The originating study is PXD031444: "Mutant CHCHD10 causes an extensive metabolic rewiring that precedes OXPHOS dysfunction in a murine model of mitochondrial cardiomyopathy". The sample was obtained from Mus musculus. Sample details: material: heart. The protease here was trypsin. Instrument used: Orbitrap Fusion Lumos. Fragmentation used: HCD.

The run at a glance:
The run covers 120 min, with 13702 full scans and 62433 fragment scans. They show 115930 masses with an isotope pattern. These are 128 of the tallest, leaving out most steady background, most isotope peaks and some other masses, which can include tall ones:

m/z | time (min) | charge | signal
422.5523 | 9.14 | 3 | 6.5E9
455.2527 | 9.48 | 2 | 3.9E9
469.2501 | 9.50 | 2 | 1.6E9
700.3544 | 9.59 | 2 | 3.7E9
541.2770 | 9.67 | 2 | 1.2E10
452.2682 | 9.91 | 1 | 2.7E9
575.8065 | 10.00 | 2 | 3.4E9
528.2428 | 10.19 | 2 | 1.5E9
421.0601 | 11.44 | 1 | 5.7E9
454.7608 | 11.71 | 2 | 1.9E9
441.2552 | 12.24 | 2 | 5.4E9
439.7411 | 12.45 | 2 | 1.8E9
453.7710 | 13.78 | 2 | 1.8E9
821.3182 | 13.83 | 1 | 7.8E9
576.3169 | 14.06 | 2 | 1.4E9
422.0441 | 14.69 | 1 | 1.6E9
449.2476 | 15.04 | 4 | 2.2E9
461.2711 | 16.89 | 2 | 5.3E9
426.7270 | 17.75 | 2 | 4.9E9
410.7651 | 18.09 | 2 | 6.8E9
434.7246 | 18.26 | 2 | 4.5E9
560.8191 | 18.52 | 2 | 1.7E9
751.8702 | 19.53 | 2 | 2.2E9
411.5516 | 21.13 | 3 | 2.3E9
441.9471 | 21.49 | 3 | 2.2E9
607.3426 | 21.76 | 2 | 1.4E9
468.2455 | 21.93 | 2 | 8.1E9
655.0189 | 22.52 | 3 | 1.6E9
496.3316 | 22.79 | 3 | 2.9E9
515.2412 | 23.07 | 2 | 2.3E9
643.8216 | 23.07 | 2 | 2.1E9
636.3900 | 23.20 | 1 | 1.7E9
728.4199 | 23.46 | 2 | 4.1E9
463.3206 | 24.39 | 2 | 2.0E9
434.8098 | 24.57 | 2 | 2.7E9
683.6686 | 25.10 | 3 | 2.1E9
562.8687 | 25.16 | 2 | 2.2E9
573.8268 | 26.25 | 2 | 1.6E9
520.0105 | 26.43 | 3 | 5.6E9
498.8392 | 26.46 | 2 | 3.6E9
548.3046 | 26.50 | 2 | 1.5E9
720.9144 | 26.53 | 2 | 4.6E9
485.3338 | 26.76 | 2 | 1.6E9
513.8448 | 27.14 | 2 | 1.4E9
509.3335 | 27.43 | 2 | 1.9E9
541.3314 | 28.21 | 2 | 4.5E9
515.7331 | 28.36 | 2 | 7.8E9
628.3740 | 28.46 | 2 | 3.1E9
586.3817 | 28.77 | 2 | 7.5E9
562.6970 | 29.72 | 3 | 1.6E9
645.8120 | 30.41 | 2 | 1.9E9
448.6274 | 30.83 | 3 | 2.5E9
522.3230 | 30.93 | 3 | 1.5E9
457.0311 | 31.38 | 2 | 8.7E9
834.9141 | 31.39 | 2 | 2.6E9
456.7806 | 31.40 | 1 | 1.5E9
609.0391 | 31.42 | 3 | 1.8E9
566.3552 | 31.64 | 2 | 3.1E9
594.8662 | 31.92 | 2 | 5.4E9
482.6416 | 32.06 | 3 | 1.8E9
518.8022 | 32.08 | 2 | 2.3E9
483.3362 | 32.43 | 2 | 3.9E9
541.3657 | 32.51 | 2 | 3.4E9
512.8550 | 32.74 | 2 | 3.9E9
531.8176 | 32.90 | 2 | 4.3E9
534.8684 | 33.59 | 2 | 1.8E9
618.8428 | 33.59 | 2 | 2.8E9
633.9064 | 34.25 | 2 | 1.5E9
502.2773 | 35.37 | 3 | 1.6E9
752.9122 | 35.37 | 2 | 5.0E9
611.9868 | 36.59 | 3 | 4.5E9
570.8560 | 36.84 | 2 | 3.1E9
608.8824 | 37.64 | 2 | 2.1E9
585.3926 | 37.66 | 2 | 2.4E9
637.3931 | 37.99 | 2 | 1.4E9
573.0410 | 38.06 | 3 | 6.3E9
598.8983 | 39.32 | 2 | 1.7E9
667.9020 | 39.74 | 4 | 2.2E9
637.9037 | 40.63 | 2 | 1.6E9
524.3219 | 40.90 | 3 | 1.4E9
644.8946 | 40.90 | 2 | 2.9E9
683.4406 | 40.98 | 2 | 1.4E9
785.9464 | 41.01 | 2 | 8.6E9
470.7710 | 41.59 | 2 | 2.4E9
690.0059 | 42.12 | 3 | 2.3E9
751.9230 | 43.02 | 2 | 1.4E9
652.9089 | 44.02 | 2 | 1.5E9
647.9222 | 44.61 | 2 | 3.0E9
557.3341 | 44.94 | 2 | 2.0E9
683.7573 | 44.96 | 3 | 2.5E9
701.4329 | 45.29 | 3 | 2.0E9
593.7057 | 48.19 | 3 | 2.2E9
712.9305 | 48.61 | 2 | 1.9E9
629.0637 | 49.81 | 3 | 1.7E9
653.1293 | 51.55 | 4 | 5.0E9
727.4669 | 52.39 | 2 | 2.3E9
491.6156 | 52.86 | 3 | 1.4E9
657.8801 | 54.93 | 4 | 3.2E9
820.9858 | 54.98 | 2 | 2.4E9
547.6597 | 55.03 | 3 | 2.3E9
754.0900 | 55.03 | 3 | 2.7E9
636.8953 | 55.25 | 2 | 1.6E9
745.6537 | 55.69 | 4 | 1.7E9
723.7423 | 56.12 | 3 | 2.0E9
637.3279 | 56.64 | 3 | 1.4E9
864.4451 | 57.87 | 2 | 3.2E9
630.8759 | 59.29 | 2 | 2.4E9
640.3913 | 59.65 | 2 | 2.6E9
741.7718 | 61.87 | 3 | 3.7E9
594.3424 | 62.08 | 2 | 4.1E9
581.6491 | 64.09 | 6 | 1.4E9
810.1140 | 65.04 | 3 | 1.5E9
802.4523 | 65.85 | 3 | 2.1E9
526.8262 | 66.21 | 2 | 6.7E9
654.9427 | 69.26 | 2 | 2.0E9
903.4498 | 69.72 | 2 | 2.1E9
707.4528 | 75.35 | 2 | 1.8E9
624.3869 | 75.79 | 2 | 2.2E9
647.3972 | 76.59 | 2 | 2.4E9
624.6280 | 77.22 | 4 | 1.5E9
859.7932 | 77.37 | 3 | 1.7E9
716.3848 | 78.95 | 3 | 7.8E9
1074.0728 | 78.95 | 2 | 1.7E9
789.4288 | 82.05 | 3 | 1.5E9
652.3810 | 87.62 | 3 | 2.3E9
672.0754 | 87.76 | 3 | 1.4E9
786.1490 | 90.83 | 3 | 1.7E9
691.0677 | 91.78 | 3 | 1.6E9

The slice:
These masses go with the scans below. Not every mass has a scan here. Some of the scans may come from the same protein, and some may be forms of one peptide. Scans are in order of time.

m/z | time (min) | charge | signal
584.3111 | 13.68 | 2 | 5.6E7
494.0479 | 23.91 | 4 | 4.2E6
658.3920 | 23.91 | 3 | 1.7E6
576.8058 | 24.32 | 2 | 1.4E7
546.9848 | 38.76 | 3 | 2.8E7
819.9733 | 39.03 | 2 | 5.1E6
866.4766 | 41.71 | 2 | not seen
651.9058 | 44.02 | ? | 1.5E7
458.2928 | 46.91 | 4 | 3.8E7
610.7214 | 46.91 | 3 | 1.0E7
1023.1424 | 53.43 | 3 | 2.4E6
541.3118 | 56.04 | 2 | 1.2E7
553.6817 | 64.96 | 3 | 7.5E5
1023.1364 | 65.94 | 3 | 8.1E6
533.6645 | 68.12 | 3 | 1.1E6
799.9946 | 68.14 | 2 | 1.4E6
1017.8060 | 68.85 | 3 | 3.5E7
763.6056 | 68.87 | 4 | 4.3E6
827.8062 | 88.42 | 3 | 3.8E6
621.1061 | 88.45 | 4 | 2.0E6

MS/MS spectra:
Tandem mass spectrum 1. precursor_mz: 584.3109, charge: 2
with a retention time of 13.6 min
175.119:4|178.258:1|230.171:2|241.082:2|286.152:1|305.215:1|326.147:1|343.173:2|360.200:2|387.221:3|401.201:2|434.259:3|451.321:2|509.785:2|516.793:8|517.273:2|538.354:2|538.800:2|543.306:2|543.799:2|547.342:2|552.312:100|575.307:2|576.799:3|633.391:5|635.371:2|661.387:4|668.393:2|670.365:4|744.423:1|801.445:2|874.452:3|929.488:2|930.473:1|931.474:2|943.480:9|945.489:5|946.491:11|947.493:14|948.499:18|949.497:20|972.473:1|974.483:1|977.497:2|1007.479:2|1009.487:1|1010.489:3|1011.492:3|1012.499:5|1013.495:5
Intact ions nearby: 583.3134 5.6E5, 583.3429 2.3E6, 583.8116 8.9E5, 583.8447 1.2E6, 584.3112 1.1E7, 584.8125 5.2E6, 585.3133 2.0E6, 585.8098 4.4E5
Sequence: [TMTpro]-ELNM[Oxidation]GQR
P(correct): 90%
Protein: Medium-chain specific acyl-CoA dehydrogenase, mitochondrial (Acadm, P45952)
Peak assignments: 175.12 -> y1, 360.20 -> y3, 434.26 -> b1, 547.34 -> b2, 661.39 -> b3, 286.15 -> y2-NH3, 343.17 -> y3-NH3, 670.37 -> y6-CH4SO, 744.42 -> b4-CH4SO, 801.45 -> b5-CH4SO, 633.39 -> a3, 552.31 -> precursor-CH4SO^2+, 575.31 -> precursor-H2O^2+, 305.22 -> intact tag

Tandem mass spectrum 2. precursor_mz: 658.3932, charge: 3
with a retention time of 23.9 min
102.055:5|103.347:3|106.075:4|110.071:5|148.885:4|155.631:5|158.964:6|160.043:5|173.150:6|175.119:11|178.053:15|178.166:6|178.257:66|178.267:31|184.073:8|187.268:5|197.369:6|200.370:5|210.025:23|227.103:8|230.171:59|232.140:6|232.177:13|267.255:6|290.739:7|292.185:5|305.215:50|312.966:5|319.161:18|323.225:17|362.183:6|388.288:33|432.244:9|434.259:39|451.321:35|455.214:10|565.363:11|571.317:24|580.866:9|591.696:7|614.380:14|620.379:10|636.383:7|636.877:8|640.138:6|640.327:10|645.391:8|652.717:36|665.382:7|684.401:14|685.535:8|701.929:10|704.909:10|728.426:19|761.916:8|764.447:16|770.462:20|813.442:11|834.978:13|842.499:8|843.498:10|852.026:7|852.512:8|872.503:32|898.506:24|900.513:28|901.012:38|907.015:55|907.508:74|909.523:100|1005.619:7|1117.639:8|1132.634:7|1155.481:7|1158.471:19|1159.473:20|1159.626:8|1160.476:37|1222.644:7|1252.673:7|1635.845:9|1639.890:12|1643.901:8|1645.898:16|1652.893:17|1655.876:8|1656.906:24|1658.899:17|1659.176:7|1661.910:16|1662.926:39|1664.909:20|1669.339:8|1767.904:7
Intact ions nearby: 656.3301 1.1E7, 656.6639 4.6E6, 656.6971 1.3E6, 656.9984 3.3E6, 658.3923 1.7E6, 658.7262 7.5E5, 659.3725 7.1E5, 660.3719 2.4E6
Sequence: [TMTpro]-EHIEK[TMTpro]YK[TMTpro]N
P(correct): 99%
Protein: Medium-chain specific acyl-CoA dehydrogenase, mitochondrial (Acadm, P45952)
Peak assignments: 565.36 -> y2, 728.43 -> y3, 580.87 -> y4^2+, 645.39 -> y5^2+, 701.93 -> y6^2+, 770.46 -> y7^2+, 434.26 -> b1, 571.32 -> b2, 684.40 -> b3, 813.44 -> b4, 704.91 -> b6^2+, 636.38 -> y5-H2O^2+, 636.88 -> y5-NH3^2+, 652.72 -> precursor-NH3^3+, 102.06 -> imm(E), 110.07 -> imm(H), 305.22 -> intact tag

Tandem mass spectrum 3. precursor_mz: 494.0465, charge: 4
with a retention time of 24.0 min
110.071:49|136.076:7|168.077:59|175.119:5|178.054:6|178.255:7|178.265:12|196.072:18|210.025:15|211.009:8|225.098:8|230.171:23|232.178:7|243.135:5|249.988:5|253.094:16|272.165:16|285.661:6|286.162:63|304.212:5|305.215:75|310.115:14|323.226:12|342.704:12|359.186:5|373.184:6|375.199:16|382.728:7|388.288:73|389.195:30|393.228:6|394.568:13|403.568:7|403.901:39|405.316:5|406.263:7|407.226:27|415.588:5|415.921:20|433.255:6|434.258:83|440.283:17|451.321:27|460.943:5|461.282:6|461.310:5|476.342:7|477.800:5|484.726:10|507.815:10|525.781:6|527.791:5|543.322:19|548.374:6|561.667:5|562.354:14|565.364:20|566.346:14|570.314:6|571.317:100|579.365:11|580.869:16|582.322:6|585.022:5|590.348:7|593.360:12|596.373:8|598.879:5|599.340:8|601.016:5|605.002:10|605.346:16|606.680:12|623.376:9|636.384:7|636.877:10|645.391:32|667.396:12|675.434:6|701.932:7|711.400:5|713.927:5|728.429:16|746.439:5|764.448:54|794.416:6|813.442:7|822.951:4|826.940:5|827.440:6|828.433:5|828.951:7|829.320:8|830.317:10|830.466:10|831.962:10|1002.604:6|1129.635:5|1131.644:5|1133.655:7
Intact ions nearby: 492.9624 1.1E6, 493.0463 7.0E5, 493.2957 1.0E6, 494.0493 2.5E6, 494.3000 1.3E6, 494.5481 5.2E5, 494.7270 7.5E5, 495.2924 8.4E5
The same neutral mass as scan 2, in a different charge state and at about the same time. Shared peaks include scan 2's b1, b2, b4, y2, y3, y4^2+, y5^2+ and y6^2+.
Sequence: [TMTpro]-EHIEK[TMTpro]YK[TMTpro]N
P(correct): 99%
Protein: Medium-chain specific acyl-CoA dehydrogenase, mitochondrial (Acadm, P45952)
Peak assignments: 565.36 -> y2, 728.43 -> y3, 580.87 -> y4^2+, 645.39 -> y5^2+, 701.93 -> y6^2+, 434.26 -> b1, 571.32 -> b2, 286.16 -> b2^2+, 342.70 -> b3^2+, 813.44 -> b4, 407.23 -> b4^2+, 623.38 -> b5^2+, 415.92 -> b5^3+, 711.40 -> y3-NH3, 636.38 -> y5-H2O^2+, 636.88 -> y5-NH3^2+, 406.26 -> a1, 543.32 -> a2, 675.43 -> internal IEK[TMTpro], 110.07 -> imm(H), 136.08 -> imm(Y), 305.22 -> intact tag

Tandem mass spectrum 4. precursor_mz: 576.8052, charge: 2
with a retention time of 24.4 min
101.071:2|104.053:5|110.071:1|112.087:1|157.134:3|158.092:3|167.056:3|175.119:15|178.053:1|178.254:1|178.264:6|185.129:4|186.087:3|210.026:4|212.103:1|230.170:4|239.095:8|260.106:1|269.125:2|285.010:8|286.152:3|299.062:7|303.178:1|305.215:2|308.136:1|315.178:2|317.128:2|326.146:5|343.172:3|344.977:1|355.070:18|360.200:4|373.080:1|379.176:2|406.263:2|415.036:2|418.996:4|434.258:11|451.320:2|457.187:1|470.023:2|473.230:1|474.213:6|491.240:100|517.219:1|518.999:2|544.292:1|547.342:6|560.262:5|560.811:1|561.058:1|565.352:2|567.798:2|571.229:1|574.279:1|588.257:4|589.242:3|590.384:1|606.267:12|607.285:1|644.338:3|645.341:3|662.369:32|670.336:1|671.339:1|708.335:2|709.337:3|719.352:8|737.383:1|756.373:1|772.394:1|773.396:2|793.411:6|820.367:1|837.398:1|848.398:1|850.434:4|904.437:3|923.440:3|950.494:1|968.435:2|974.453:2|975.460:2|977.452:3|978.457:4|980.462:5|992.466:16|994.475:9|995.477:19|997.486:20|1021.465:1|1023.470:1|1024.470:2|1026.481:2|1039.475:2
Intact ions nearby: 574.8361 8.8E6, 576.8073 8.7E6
Against scan 1, this peptide measures about 15.01 Da lighter. The peaks in common include that scan's b1, b2, y1 and y3.
Sequence: [TMTpro]-ELN[Deamidated]MGQR
P(correct): 99%
Protein: Medium-chain specific acyl-CoA dehydrogenase, mitochondrial (Acadm, P45952)
Peak assignments: 175.12 -> y1, 303.18 -> y2, 360.20 -> y3, 491.24 -> y4, 606.27 -> y5, 719.35 -> y6, 434.26 -> b1, 547.34 -> b2, 662.37 -> b3, 793.41 -> b4, 850.43 -> b5, 158.09 -> y1-NH3, 286.15 -> y2-NH3, 343.17 -> y3-NH3, 473.23 -> y4-H2O, 474.21 -> y4-NH3, 589.24 -> y5-NH3, 645.34 -> b3-NH3, 406.26 -> a1, 567.80 -> precursor-H2O^2+, 186.09 -> internal GQ, 317.13 -> internal MGQ, 101.07 -> imm(Q), 104.05 -> imm(M), 112.09 -> imm(R-NH3), 305.22 -> intact tag

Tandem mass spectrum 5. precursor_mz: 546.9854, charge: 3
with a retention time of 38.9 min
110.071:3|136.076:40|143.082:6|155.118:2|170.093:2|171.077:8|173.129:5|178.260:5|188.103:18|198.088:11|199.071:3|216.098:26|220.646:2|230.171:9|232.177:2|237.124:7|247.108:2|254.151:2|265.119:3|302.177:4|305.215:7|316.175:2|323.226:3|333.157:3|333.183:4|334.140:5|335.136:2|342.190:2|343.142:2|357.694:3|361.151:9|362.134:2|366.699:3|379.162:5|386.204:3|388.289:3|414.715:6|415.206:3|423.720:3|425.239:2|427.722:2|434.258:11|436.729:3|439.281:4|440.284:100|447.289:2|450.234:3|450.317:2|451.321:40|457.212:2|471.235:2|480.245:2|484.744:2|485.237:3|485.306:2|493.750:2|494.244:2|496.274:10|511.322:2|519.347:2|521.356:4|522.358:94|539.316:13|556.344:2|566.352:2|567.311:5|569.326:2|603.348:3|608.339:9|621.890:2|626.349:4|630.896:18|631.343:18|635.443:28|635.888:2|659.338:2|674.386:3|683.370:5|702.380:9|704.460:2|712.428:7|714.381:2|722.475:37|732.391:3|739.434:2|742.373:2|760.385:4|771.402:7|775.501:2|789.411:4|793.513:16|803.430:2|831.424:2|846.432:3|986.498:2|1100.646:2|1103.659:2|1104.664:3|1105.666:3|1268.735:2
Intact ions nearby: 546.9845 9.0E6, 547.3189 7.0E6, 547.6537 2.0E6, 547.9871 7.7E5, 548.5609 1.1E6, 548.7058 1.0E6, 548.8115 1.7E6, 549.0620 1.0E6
Sequence: [TMTpro]-NTYYASIAK[TMTpro]
P(correct): 99%
Protein: Medium-chain specific acyl-CoA dehydrogenase, mitochondrial (Acadm, P45952)
Peak assignments: 451.32 -> y1, 522.36 -> y2, 635.44 -> y3, 722.48 -> y4, 793.51 -> y5, 683.37 -> b3, 846.43 -> b4, 704.46 -> y4-H2O, 775.50 -> y5-H2O, 986.50 -> b6-H2O, 136.08 -> imm(Y), 305.22 -> intact tag

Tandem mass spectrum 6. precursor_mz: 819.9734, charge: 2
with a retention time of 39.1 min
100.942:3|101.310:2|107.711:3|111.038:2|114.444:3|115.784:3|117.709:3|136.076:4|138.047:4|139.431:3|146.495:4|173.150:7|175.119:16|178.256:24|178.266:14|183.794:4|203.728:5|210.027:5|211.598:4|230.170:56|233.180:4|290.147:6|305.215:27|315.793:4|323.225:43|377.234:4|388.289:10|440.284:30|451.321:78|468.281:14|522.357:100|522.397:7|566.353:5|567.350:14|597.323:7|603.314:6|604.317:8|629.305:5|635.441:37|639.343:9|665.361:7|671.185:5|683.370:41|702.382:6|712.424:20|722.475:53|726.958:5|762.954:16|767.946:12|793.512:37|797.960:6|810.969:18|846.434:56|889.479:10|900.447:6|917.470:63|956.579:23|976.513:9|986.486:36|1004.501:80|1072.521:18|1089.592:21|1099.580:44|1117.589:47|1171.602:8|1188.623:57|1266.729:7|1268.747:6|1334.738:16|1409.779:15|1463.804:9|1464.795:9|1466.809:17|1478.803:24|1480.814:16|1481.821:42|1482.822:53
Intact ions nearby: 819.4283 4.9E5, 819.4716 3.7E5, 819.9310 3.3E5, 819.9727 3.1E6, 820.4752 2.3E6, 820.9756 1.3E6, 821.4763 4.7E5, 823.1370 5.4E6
The same neutral mass as scan 5, in a different charge state and at about the same time. The peaks in common include scan 5's b3, b4, y1, y2, y3, y4 and y5.
Sequence: [TMTpro]-NTYYASIAK[TMTpro]
P(correct): 99%
Protein: Medium-chain specific acyl-CoA dehydrogenase, mitochondrial (Acadm, P45952)
Peak assignments: 451.32 -> y1, 522.36 -> y2, 635.44 -> y3, 722.48 -> y4, 793.51 -> y5, 956.58 -> y6, 683.37 -> b3, 846.43 -> b4, 917.47 -> b5, 1004.50 -> b6, 1117.59 -> b7, 1188.62 -> b8, 665.36 -> b3-H2O, 900.45 -> b5-NH3, 986.49 -> b6-H2O, 1099.58 -> b7-H2O, 1171.60 -> b8-NH3, 889.48 -> a5, 976.51 -> a6, 1089.59 -> a7, 810.97 -> precursor-H2O^2+, 136.08 -> imm(Y), 305.22 -> intact tag

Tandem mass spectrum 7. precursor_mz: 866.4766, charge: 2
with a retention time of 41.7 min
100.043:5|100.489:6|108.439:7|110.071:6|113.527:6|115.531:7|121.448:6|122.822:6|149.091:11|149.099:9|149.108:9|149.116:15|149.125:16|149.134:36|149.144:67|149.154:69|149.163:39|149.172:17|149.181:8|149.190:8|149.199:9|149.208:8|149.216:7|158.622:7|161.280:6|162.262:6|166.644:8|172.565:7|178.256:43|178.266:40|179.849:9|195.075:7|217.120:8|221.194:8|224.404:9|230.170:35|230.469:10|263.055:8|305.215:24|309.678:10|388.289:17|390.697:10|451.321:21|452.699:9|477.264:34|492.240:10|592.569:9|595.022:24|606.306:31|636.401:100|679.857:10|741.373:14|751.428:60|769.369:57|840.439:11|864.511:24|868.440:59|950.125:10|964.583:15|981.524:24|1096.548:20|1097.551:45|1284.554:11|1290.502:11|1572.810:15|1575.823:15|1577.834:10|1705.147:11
Sequence: [TMTpro]-GDEYVIN[Deamidated]GQK[TMTpro]
P(correct): 99%
Protein: Medium-chain specific acyl-CoA dehydrogenase, mitochondrial (Acadm, P45952)
Peak assignments: 451.32 -> y1, 636.40 -> y3, 751.43 -> y4, 864.51 -> y5, 477.26 -> b2, 606.31 -> b3, 769.37 -> b4, 868.44 -> b5, 981.52 -> b6, 1096.55 -> b7, 741.37 -> a4, 840.44 -> a5, 305.22 -> intact tag

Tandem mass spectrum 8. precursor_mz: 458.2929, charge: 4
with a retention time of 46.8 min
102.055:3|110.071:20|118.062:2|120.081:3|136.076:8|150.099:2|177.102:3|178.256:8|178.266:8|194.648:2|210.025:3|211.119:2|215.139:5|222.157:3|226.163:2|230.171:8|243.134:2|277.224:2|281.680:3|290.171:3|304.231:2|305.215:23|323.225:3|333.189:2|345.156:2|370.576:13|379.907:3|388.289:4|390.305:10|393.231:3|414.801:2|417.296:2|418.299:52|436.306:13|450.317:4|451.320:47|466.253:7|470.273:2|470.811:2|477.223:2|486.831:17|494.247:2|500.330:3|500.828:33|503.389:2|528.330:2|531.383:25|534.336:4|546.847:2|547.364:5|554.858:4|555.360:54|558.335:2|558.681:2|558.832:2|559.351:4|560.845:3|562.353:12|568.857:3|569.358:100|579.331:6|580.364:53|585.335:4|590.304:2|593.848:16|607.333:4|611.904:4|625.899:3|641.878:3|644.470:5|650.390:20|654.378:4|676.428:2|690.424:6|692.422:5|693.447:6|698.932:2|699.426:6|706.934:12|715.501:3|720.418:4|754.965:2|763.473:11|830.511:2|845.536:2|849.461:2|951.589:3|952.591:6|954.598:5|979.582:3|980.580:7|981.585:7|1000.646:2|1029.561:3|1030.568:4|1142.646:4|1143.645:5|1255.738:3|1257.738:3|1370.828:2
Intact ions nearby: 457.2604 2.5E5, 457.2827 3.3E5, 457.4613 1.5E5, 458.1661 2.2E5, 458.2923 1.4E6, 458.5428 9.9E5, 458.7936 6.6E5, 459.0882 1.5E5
Sequence: [TMTpro]-LIIAREHIEK[TMTpro]
P(correct): 99%
Protein: Medium-chain specific acyl-CoA dehydrogenase, mitochondrial (Acadm, P45952)
Peak assignments: 451.32 -> y1, 226.16 -> y1^2+, 580.36 -> y2, 693.45 -> y3, 830.51 -> y4, 593.85 -> y7^2+, 650.39 -> y8^2+, 706.93 -> y9^2+, 418.30 -> b1, 531.38 -> b2, 644.47 -> b3, 715.50 -> b4, 436.31 -> b5^2+, 1000.65 -> b6, 500.83 -> b6^2+, 569.36 -> b7^2+, 379.91 -> b7^3+, 625.90 -> b8^2+, 690.42 -> b9^2+, 562.35 -> y2-H2O, 281.68 -> y2-H2O^2+, 676.43 -> y3-NH3, 585.34 -> y7-NH3^2+, 641.88 -> y8-NH3^2+, 560.85 -> b7-NH3^2+, 390.31 -> a1, 503.39 -> a2, 215.14 -> internal IE-CO, 243.13 -> internal IE, 470.27 -> internal IARE, 494.25 -> internal AREH, 102.06 -> imm(E), 110.07 -> imm(H), 305.22 -> intact tag

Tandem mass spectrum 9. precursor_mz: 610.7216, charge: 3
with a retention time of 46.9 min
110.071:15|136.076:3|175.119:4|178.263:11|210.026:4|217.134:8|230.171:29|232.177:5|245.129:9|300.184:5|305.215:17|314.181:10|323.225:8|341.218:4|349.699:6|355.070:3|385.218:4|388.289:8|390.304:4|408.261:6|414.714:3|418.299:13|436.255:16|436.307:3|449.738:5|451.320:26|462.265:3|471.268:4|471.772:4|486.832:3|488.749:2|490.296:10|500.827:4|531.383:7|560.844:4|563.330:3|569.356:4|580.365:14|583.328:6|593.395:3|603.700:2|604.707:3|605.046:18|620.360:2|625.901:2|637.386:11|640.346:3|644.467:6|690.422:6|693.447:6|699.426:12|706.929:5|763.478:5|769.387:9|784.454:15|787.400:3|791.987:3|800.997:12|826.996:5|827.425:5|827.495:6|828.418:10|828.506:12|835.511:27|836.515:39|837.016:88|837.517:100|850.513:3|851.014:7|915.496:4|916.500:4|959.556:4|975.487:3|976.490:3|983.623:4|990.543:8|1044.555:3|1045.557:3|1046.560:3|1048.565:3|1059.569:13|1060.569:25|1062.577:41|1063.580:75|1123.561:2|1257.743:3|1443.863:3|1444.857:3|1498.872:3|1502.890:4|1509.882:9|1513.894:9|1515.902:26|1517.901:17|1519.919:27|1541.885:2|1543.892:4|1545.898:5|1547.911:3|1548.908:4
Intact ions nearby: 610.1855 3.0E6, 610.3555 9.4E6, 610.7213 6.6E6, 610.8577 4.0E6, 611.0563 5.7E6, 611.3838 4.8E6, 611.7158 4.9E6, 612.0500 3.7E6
Same neutral mass as scan 8, at another charge and at about the same time. Shared peaks include that scan's b6^2+, b7^2+, b8^2+, b9^2+, y1, y2, y3 and y9^2+.
Sequence: [TMTpro]-LIIAREHIEK[TMTpro]
P(correct): 99%
Protein: Medium-chain specific acyl-CoA dehydrogenase, mitochondrial (Acadm, P45952)
Peak assignments: 451.32 -> y1, 580.37 -> y2, 693.45 -> y3, 959.56 -> y5, 706.93 -> y9^2+, 418.30 -> b1, 531.38 -> b2, 644.47 -> b3, 436.31 -> b5^2+, 500.83 -> b6^2+, 569.36 -> b7^2+, 625.90 -> b8^2+, 690.42 -> b9^2+, 471.27 -> y5-H2O^2+, 983.62 -> b6-NH3, 560.84 -> b7-NH3^2+, 390.30 -> a1, 605.05 -> precursor-NH3^3+, 110.07 -> imm(H), 305.22 -> intact tag, 471.77 -> y5-H2O^2+ M+1

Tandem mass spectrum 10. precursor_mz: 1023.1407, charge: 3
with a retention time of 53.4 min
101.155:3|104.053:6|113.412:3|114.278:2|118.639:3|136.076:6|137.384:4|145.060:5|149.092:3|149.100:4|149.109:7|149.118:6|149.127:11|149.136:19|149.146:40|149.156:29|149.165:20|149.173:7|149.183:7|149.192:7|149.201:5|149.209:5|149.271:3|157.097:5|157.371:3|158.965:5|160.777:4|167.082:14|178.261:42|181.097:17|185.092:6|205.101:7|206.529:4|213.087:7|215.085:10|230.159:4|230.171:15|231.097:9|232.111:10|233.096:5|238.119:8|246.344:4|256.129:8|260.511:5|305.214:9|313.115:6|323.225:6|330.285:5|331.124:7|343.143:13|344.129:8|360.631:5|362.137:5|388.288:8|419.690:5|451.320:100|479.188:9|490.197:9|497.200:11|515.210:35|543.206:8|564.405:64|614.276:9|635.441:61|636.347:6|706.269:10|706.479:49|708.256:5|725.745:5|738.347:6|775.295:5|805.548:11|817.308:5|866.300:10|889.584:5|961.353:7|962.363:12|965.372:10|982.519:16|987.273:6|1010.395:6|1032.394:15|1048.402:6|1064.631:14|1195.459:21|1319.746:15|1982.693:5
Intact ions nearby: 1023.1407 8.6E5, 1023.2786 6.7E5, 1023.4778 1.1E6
Sequence: MTEQPMM[Oxidation]C[Carbamidomethyl]AYC[Carbamidomethyl]VTEPSAGSDVAAIK[TMTpro]
P(correct): 45%
Other contenders: MTEQPM[Oxidation]MC[Carbamidomethyl]AYC[Carbamidomethyl]VTEPSAGSDVAAIK[TMTpro] - 40%; MTEQP[Oxidation]MMC[Carbamidomethyl]AYC[Carbamidomethyl]VTEPSAGSDVAAIK[TMTpro] - 5%
The peaks do not settle the modification site.
Protein: Medium-chain specific acyl-CoA dehydrogenase, mitochondrial (Acadm, P45952)
Peak assignments, taking the likeliest candidate: 451.32 -> y1, 564.41 -> y2, 635.44 -> y3, 706.48 -> y4, 805.55 -> y5, 1064.63 -> y8, 1319.75 -> y11, 233.10 -> b2, 362.14 -> b3, 490.20 -> b4, 215.09 -> b2-H2O, 344.13 -> b3-H2O, 961.35 -> b8-CH4SO, 1032.39 -> b9-CH4SO, 1195.46 -> b10-CH4SO, 205.10 -> a2, 238.12 -> internal PSA-H2O, 256.13 -> internal PSA, 331.12 -> internal AGSD, 515.21 -> internal PSAGSD, 104.05 -> imm(M), 136.08 -> imm(Y), 305.21 -> intact tag

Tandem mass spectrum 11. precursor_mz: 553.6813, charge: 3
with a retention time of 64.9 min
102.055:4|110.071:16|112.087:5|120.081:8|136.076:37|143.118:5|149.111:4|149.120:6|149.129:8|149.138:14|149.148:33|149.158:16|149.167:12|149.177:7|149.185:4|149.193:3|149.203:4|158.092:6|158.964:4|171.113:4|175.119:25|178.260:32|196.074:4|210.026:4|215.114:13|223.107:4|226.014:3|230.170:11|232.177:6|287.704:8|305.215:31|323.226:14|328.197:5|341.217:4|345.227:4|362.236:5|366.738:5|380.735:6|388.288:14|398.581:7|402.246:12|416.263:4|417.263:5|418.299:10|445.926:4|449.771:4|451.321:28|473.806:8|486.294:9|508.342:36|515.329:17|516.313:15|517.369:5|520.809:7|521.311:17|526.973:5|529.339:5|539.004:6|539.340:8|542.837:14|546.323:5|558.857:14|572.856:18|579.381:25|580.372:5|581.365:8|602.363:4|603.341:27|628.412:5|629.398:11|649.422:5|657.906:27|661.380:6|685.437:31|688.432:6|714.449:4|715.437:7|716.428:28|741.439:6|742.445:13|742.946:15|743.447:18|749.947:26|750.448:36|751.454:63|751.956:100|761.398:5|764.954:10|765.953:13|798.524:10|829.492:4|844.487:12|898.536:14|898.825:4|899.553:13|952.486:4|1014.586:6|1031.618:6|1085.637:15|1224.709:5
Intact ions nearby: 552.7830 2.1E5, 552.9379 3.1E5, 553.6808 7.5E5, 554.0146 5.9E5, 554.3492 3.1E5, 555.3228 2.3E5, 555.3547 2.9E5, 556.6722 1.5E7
Sequence: [TMTpro]-IRGETLGIIGLGR
P(correct): 99%
Protein: C-terminal-binding protein 1 (Ctbp1, O88712)
Peak assignments: 175.12 -> y1, 345.23 -> y3, 402.25 -> y4, 515.33 -> y5, 628.41 -> y6, 685.44 -> y7, 798.52 -> y8, 1085.64 -> y11, 418.30 -> b1, 287.70 -> b2^2+, 380.74 -> b4^2+, 1031.62 -> b7, 516.31 -> b7^2+, 572.86 -> b8^2+, 629.40 -> b9^2+, 657.91 -> b10^2+, 714.45 -> b11^2+, 158.09 -> y1-NH3, 215.11 -> y2-NH3, 328.20 -> y3-NH3, 1224.71 -> y12-NH3, 844.49 -> b5-NH3, 1014.59 -> b7-NH3, 341.22 -> internal GIIG, 102.06 -> imm(E), 112.09 -> imm(R-NH3), 305.22 -> intact tag

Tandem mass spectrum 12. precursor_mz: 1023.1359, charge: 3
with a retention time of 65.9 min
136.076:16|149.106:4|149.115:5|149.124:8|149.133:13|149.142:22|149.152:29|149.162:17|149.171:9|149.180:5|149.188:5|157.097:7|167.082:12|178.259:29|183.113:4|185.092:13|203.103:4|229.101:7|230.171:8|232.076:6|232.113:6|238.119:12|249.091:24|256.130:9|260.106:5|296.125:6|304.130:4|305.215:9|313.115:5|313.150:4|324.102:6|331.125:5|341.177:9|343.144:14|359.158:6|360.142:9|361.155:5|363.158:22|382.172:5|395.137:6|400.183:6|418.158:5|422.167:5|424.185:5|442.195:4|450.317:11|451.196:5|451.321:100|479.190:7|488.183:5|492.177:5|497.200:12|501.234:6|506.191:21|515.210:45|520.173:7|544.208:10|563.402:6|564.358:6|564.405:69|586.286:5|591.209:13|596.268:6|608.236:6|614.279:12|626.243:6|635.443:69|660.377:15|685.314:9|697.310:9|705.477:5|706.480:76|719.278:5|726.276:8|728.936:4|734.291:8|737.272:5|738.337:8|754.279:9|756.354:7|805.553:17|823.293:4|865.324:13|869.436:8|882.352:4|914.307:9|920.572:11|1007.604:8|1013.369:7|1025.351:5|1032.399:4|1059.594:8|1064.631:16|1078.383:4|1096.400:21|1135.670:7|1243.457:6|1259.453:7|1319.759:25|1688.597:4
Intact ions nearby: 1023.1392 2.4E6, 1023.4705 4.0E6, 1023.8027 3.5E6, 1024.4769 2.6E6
Sequence: M[Oxidation]TEQPMMC[Carbamidomethyl]AYC[Carbamidomethyl]VTEPSAGSDVAAIK[TMTpro]
P(correct): 99%
Protein: Medium-chain specific acyl-CoA dehydrogenase, mitochondrial (Acadm, P45952)
Peak assignments: 451.32 -> y1, 564.41 -> y2, 635.44 -> y3, 706.48 -> y4, 805.55 -> y5, 920.57 -> y6, 1007.60 -> y7, 1064.63 -> y8, 1135.67 -> y9, 1319.76 -> y11, 660.38 -> y11^2+, 249.09 -> b2, 506.19 -> b4, 734.29 -> b6, 865.32 -> b7, 1025.35 -> b8, 1096.40 -> b9, 1259.45 -> b10, 185.09 -> b2-CH4SO, 442.20 -> b4-CH4SO, 488.18 -> b4-H2O, 1032.40 -> b9-CH4SO, 1078.38 -> b9-H2O, 229.10 -> internal PM, 232.08 -> internal C[Carbamidomethyl]A, 232.11 -> internal C[Carbamidomethyl]V-CO, 238.12 -> internal PSA-H2O, 256.13 -> internal PSA, 260.11 -> internal C[Carbamidomethyl]V, 313.15 -> internal PSAG, 324.10 -> internal YC[Carbamidomethyl], 331.13 -> internal AGSD, 343.14 -> internal C[Carbamidomethyl]VT-H2O, 359.16 -> internal TEQ, 360.14 -> internal PMM, 361.16 -> internal C[Carbamidomethyl]VT, 395.14 -> internal C[Carbamidomethyl]AY, 400.18 -> internal PSAGS, 515.21 -> internal PSAGSD, 520.17 -> internal PMMC[Carbamidomethyl], 591.21 -> internal PMMC[Carbamidomethyl]A, 754.28 -> internal PMMC[Carbamidomethyl]AY, 136.08 -> imm(Y), 305.22 -> intact tag

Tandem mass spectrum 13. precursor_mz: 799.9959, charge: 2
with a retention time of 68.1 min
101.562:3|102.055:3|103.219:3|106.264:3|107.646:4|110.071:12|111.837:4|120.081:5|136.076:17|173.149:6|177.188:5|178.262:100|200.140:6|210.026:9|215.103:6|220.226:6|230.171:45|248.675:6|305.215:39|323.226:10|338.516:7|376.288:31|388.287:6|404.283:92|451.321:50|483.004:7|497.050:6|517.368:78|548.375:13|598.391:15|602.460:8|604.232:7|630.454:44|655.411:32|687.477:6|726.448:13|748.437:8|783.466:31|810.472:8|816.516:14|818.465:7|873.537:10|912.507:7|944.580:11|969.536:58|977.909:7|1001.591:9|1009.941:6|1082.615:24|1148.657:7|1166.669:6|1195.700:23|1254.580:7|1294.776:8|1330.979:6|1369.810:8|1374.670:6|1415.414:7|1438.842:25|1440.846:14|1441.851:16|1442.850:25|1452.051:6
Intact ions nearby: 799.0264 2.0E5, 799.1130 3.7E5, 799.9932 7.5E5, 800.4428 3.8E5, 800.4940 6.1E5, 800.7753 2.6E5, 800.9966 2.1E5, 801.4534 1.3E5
Sequence: [TMTpro]-VLIGEGAGFK[TMTpro]
P(correct): 99%
Protein: Medium-chain specific acyl-CoA dehydrogenase, mitochondrial (Acadm, P45952)
Peak assignments: 451.32 -> y1, 598.39 -> y2, 655.41 -> y3, 726.45 -> y4, 783.47 -> y5, 912.51 -> y6, 969.54 -> y7, 1082.62 -> y8, 1195.70 -> y9, 404.28 -> b1, 517.37 -> b2, 630.45 -> b3, 687.48 -> b4, 816.52 -> b5, 873.54 -> b6, 944.58 -> b7, 1001.59 -> b8, 1148.66 -> b9, 376.29 -> a1, 602.46 -> a3, 102.06 -> imm(E), 120.08 -> imm(F), 305.22 -> intact tag

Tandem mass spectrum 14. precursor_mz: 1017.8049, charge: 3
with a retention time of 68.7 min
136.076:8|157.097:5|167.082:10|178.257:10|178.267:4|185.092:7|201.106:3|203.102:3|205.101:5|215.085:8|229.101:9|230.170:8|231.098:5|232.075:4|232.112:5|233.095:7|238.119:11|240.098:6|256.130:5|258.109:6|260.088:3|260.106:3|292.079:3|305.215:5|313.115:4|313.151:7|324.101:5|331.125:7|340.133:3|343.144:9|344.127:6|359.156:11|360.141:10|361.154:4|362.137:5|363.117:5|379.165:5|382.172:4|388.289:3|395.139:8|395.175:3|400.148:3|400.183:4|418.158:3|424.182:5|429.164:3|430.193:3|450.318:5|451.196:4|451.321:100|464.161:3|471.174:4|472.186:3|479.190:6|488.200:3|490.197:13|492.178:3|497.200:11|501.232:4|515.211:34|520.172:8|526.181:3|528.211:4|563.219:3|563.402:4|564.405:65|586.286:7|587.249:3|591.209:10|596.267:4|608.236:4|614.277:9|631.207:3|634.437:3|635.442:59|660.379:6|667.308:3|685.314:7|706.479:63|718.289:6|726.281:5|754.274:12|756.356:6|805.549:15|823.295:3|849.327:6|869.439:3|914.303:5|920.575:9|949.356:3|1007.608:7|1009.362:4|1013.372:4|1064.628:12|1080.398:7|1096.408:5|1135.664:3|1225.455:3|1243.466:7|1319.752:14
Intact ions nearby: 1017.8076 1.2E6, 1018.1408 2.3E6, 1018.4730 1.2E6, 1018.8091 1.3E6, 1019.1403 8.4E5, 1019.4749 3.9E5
Compared with scan 12, this peptide measures about 15.99 Da lighter. Shared peaks include scan 12's y4, y5, y6, y7, y8, y9, y11 and y11^2+. Moved by the same mass: that scan's b2 to 233.10, b4 to 490.20, b6 to 718.29, b7 to 849.33, b8 to 1009.36.
Sequence: MTEQPMMC[Carbamidomethyl]AYC[Carbamidomethyl]VTEPSAGSDVAAIK[TMTpro]
P(correct): 99%
Protein: Medium-chain specific acyl-CoA dehydrogenase, mitochondrial (Acadm, P45952)
Peak assignments: 451.32 -> y1, 564.41 -> y2, 635.44 -> y3, 706.48 -> y4, 805.55 -> y5, 920.58 -> y6, 1007.61 -> y7, 1064.63 -> y8, 1135.66 -> y9, 1319.75 -> y11, 660.38 -> y11^2+, 233.10 -> b2, 362.14 -> b3, 490.20 -> b4, 587.25 -> b5, 718.29 -> b6, 849.33 -> b7, 1009.36 -> b8, 1080.40 -> b9, 1243.47 -> b10, 215.09 -> b2-H2O, 344.13 -> b3-H2O, 472.19 -> b4-H2O, 1225.46 -> b10-H2O, 205.10 -> a2, 157.10 -> internal PS-CO, 167.08 -> internal PS-H2O, 185.09 -> internal PS, 201.11 -> internal PM-CO, 203.10 -> internal TE-CO, 229.10 -> internal PM, 231.10 -> internal TE, 232.08 -> internal C[Carbamidomethyl]A, 232.11 -> internal C[Carbamidomethyl]V-CO, 238.12 -> internal PSA-H2O, 240.10 -> internal EQ-H2O, 256.13 -> internal PSA, 258.11 -> internal EQ, 260.09 -> internal GSD, 260.11 -> internal C[Carbamidomethyl]V, 292.08 -> internal MC[Carbamidomethyl], 313.15 -> internal PSAG, 324.10 -> internal YC[Carbamidomethyl], 331.13 -> internal AGSD, 343.14 -> internal C[Carbamidomethyl]VT-H2O, 359.16 -> internal TEQ, 360.14 -> internal PMM, 361.15 -> internal C[Carbamidomethyl]VT, 363.12 -> internal MC[Carbamidomethyl]A, 395.14 -> internal C[Carbamidomethyl]AY, 400.18 -> internal PSAGS, 488.20 -> internal QPMM, 515.21 -> internal PSAGSD, 520.17 -> internal PMMC[Carbamidomethyl], 526.18 -> internal MC[Carbamidomethyl]AY, 591.21 -> internal PMMC[Carbamidomethyl]A, 754.27 -> internal PMMC[Carbamidomethyl]AY, 136.08 -> imm(Y), 305.22 -> intact tag

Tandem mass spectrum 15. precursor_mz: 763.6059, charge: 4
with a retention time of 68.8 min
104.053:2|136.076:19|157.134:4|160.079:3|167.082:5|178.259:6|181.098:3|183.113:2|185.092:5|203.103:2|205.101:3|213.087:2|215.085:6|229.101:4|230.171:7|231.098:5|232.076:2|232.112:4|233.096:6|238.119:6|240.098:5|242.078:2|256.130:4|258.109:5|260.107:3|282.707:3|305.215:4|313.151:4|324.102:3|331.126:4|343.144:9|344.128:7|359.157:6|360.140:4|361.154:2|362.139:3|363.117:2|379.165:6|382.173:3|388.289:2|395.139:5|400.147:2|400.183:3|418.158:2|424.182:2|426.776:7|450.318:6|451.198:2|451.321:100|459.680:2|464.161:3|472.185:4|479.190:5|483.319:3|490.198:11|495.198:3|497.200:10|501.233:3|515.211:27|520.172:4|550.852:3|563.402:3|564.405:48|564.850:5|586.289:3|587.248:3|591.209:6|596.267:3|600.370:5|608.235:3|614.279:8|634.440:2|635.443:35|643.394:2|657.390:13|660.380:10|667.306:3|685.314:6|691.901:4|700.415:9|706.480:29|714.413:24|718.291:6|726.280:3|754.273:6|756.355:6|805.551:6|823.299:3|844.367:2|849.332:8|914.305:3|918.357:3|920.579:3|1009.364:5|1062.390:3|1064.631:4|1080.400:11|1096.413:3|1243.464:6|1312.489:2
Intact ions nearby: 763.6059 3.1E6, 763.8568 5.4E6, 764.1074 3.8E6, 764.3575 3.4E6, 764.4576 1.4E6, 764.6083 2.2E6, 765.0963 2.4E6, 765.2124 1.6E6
Same neutral mass as scan 14, at another charge and at about the same time. Shared peaks include scan 14's y1, y2, y3, y4, y5, y6, y8 and y11^2+.
Sequence: MTEQPMMC[Carbamidomethyl]AYC[Carbamidomethyl]VTEPSAGSDVAAIK[TMTpro]
P(correct): 99%
Protein: Medium-chain specific acyl-CoA dehydrogenase, mitochondrial (Acadm, P45952)
Peak assignments: 451.32 -> y1, 564.41 -> y2, 282.71 -> y2^2+, 635.44 -> y3, 706.48 -> y4, 805.55 -> y5, 920.58 -> y6, 1064.63 -> y8, 660.38 -> y11^2+, 233.10 -> b2, 362.14 -> b3, 490.20 -> b4, 587.25 -> b5, 718.29 -> b6, 849.33 -> b7, 1009.36 -> b8, 1080.40 -> b9, 1243.46 -> b10, 215.09 -> b2-H2O, 344.13 -> b3-H2O, 472.19 -> b4-H2O, 1062.39 -> b9-H2O, 205.10 -> a2, 167.08 -> internal PS-H2O, 185.09 -> internal PS, 203.10 -> internal TE-CO, 213.09 -> internal TE-H2O, 229.10 -> internal PM, 231.10 -> internal TE, 232.08 -> internal C[Carbamidomethyl]A, 232.11 -> internal C[Carbamidomethyl]V-CO, 238.12 -> internal PSA-H2O, 240.10 -> internal EQ-H2O, 256.13 -> internal PSA, 258.11 -> internal EQ, 260.11 -> internal C[Carbamidomethyl]V, 313.15 -> internal PSAG, 324.10 -> internal YC[Carbamidomethyl], 331.13 -> internal AGSD, 343.14 -> internal C[Carbamidomethyl]VT-H2O, 359.16 -> internal TEQ, 360.14 -> internal PMM, 361.15 -> internal C[Carbamidomethyl]VT, 363.12 -> internal MC[Carbamidomethyl]A, 395.14 -> internal C[Carbamidomethyl]AY, 400.18 -> internal PSAGS, 515.21 -> internal PSAGSD, 520.17 -> internal PMMC[Carbamidomethyl], 591.21 -> internal PMMC[Carbamidomethyl]A, 754.27 -> internal PMMC[Carbamidomethyl]AY, 104.05 -> imm(M), 136.08 -> imm(Y), 305.22 -> intact tag

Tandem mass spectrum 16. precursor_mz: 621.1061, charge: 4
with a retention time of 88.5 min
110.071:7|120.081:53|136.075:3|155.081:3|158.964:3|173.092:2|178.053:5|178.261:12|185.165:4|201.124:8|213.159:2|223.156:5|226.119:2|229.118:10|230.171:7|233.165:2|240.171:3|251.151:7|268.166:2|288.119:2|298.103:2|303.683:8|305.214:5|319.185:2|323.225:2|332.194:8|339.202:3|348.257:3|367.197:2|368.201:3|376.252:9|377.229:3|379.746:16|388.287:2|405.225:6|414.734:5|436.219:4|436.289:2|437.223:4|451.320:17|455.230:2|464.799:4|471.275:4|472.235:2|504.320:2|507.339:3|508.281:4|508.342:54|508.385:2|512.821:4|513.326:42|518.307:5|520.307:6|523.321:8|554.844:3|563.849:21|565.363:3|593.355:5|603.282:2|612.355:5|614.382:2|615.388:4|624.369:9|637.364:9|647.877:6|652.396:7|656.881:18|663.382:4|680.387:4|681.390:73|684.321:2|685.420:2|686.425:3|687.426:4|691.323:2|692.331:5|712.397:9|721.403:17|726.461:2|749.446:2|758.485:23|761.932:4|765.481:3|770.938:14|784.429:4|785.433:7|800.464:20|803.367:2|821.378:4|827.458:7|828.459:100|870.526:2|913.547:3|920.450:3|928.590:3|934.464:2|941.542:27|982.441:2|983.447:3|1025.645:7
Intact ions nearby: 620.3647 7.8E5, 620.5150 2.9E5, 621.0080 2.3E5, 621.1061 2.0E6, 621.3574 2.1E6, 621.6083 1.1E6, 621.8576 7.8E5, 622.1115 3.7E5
Sequence: [TMTpro]-AFTGFIVEADTPGIHIGK[TMTpro]
P(correct): 99%
Protein: Medium-chain specific acyl-CoA dehydrogenase, mitochondrial (Acadm, P45952)
Peak assignments: 451.32 -> y1, 508.34 -> y2, 758.49 -> y4, 379.75 -> y4^2+, 436.29 -> y5^2+, 928.59 -> y6, 464.80 -> y6^2+, 1025.65 -> y7, 513.33 -> y7^2+, 563.85 -> y8^2+, 656.88 -> y10^2+, 721.40 -> y11^2+, 770.94 -> y12^2+, 376.25 -> b1, 523.32 -> b2, 624.37 -> b3, 681.39 -> b4, 828.46 -> b5, 941.54 -> b6, 554.84 -> y8-H2O^2+, 612.36 -> y9-H2O^2+, 647.88 -> y10-H2O^2+, 712.40 -> y11-H2O^2+, 761.93 -> y12-H2O^2+, 663.38 -> b4-H2O, 348.26 -> a1, 800.46 -> a5, 913.55 -> a6, 155.08 -> internal PG, 185.17 -> internal IV-CO, 201.12 -> internal VE-CO, 213.16 -> internal IV, 223.16 -> internal IH-CO, 229.12 -> internal VE, 251.15 -> internal IH, 268.17 -> internal PGI, 288.12 -> internal ADT, 405.23 -> internal PGIH, 518.31 -> internal PGIHI, 110.07 -> imm(H), 120.08 -> imm(F), 305.21 -> intact tag

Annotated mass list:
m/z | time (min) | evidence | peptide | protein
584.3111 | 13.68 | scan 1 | [TMTpro]-ELNM[Oxidation]GQR | Acadm
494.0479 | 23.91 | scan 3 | [TMTpro]-EHIEK[TMTpro]YK[TMTpro]N | Acadm
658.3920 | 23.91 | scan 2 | [TMTpro]-EHIEK[TMTpro]YK[TMTpro]N | Acadm
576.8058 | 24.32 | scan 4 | [TMTpro]-ELN[Deamidated]MGQR | Acadm
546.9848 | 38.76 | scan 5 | [TMTpro]-NTYYASIAK[TMTpro] | Acadm
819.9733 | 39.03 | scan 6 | [TMTpro]-NTYYASIAK[TMTpro] | Acadm
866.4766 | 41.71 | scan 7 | [TMTpro]-GDEYVIN[Deamidated]GQK[TMTpro] | Acadm
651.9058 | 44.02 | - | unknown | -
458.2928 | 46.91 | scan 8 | [TMTpro]-LIIAREHIEK[TMTpro] | Acadm
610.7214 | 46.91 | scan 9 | [TMTpro]-LIIAREHIEK[TMTpro] | Acadm
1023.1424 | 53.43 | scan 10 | MTEQPMM[Oxidation]C[Carbamidomethyl]AYC[Carbamidomethyl]VTEPSAGSDVAAIK[TMTpro] (site uncertain) | Acadm
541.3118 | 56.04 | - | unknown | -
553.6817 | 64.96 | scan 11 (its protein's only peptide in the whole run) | [TMTpro]-IRGETLGIIGLGR | Ctbp1 (rests on one peptide)
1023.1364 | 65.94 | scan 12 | M[Oxidation]TEQPMMC[Carbamidomethyl]AYC[Carbamidomethyl]VTEPSAGSDVAAIK[TMTpro] | Acadm
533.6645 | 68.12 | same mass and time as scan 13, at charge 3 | [TMTpro]-VLIGEGAGFK[TMTpro] | Acadm
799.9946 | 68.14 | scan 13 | [TMTpro]-VLIGEGAGFK[TMTpro] | Acadm
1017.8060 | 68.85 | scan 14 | MTEQPMMC[Carbamidomethyl]AYC[Carbamidomethyl]VTEPSAGSDVAAIK[TMTpro] | Acadm
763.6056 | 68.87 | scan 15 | MTEQPMMC[Carbamidomethyl]AYC[Carbamidomethyl]VTEPSAGSDVAAIK[TMTpro] | Acadm
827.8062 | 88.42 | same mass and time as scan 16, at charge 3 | [TMTpro]-AFTGFIVEADTPGIHIGK[TMTpro] | Acadm
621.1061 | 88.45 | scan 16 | [TMTpro]-AFTGFIVEADTPGIHIGK[TMTpro] | Acadm

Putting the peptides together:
- Scans 1, 2, 3, 4, 5, 6, 7, 8, 9, 10, 12, 13, 14, 15 and 16: 8 peptides of Medium-chain specific acyl-CoA dehydrogenase, mitochondrial (Acadm, P45952). These scans cover residues 149-173, 180-189, 218-235, 237-243, 262-271, 350-358 and 409-421 of its 421 residues.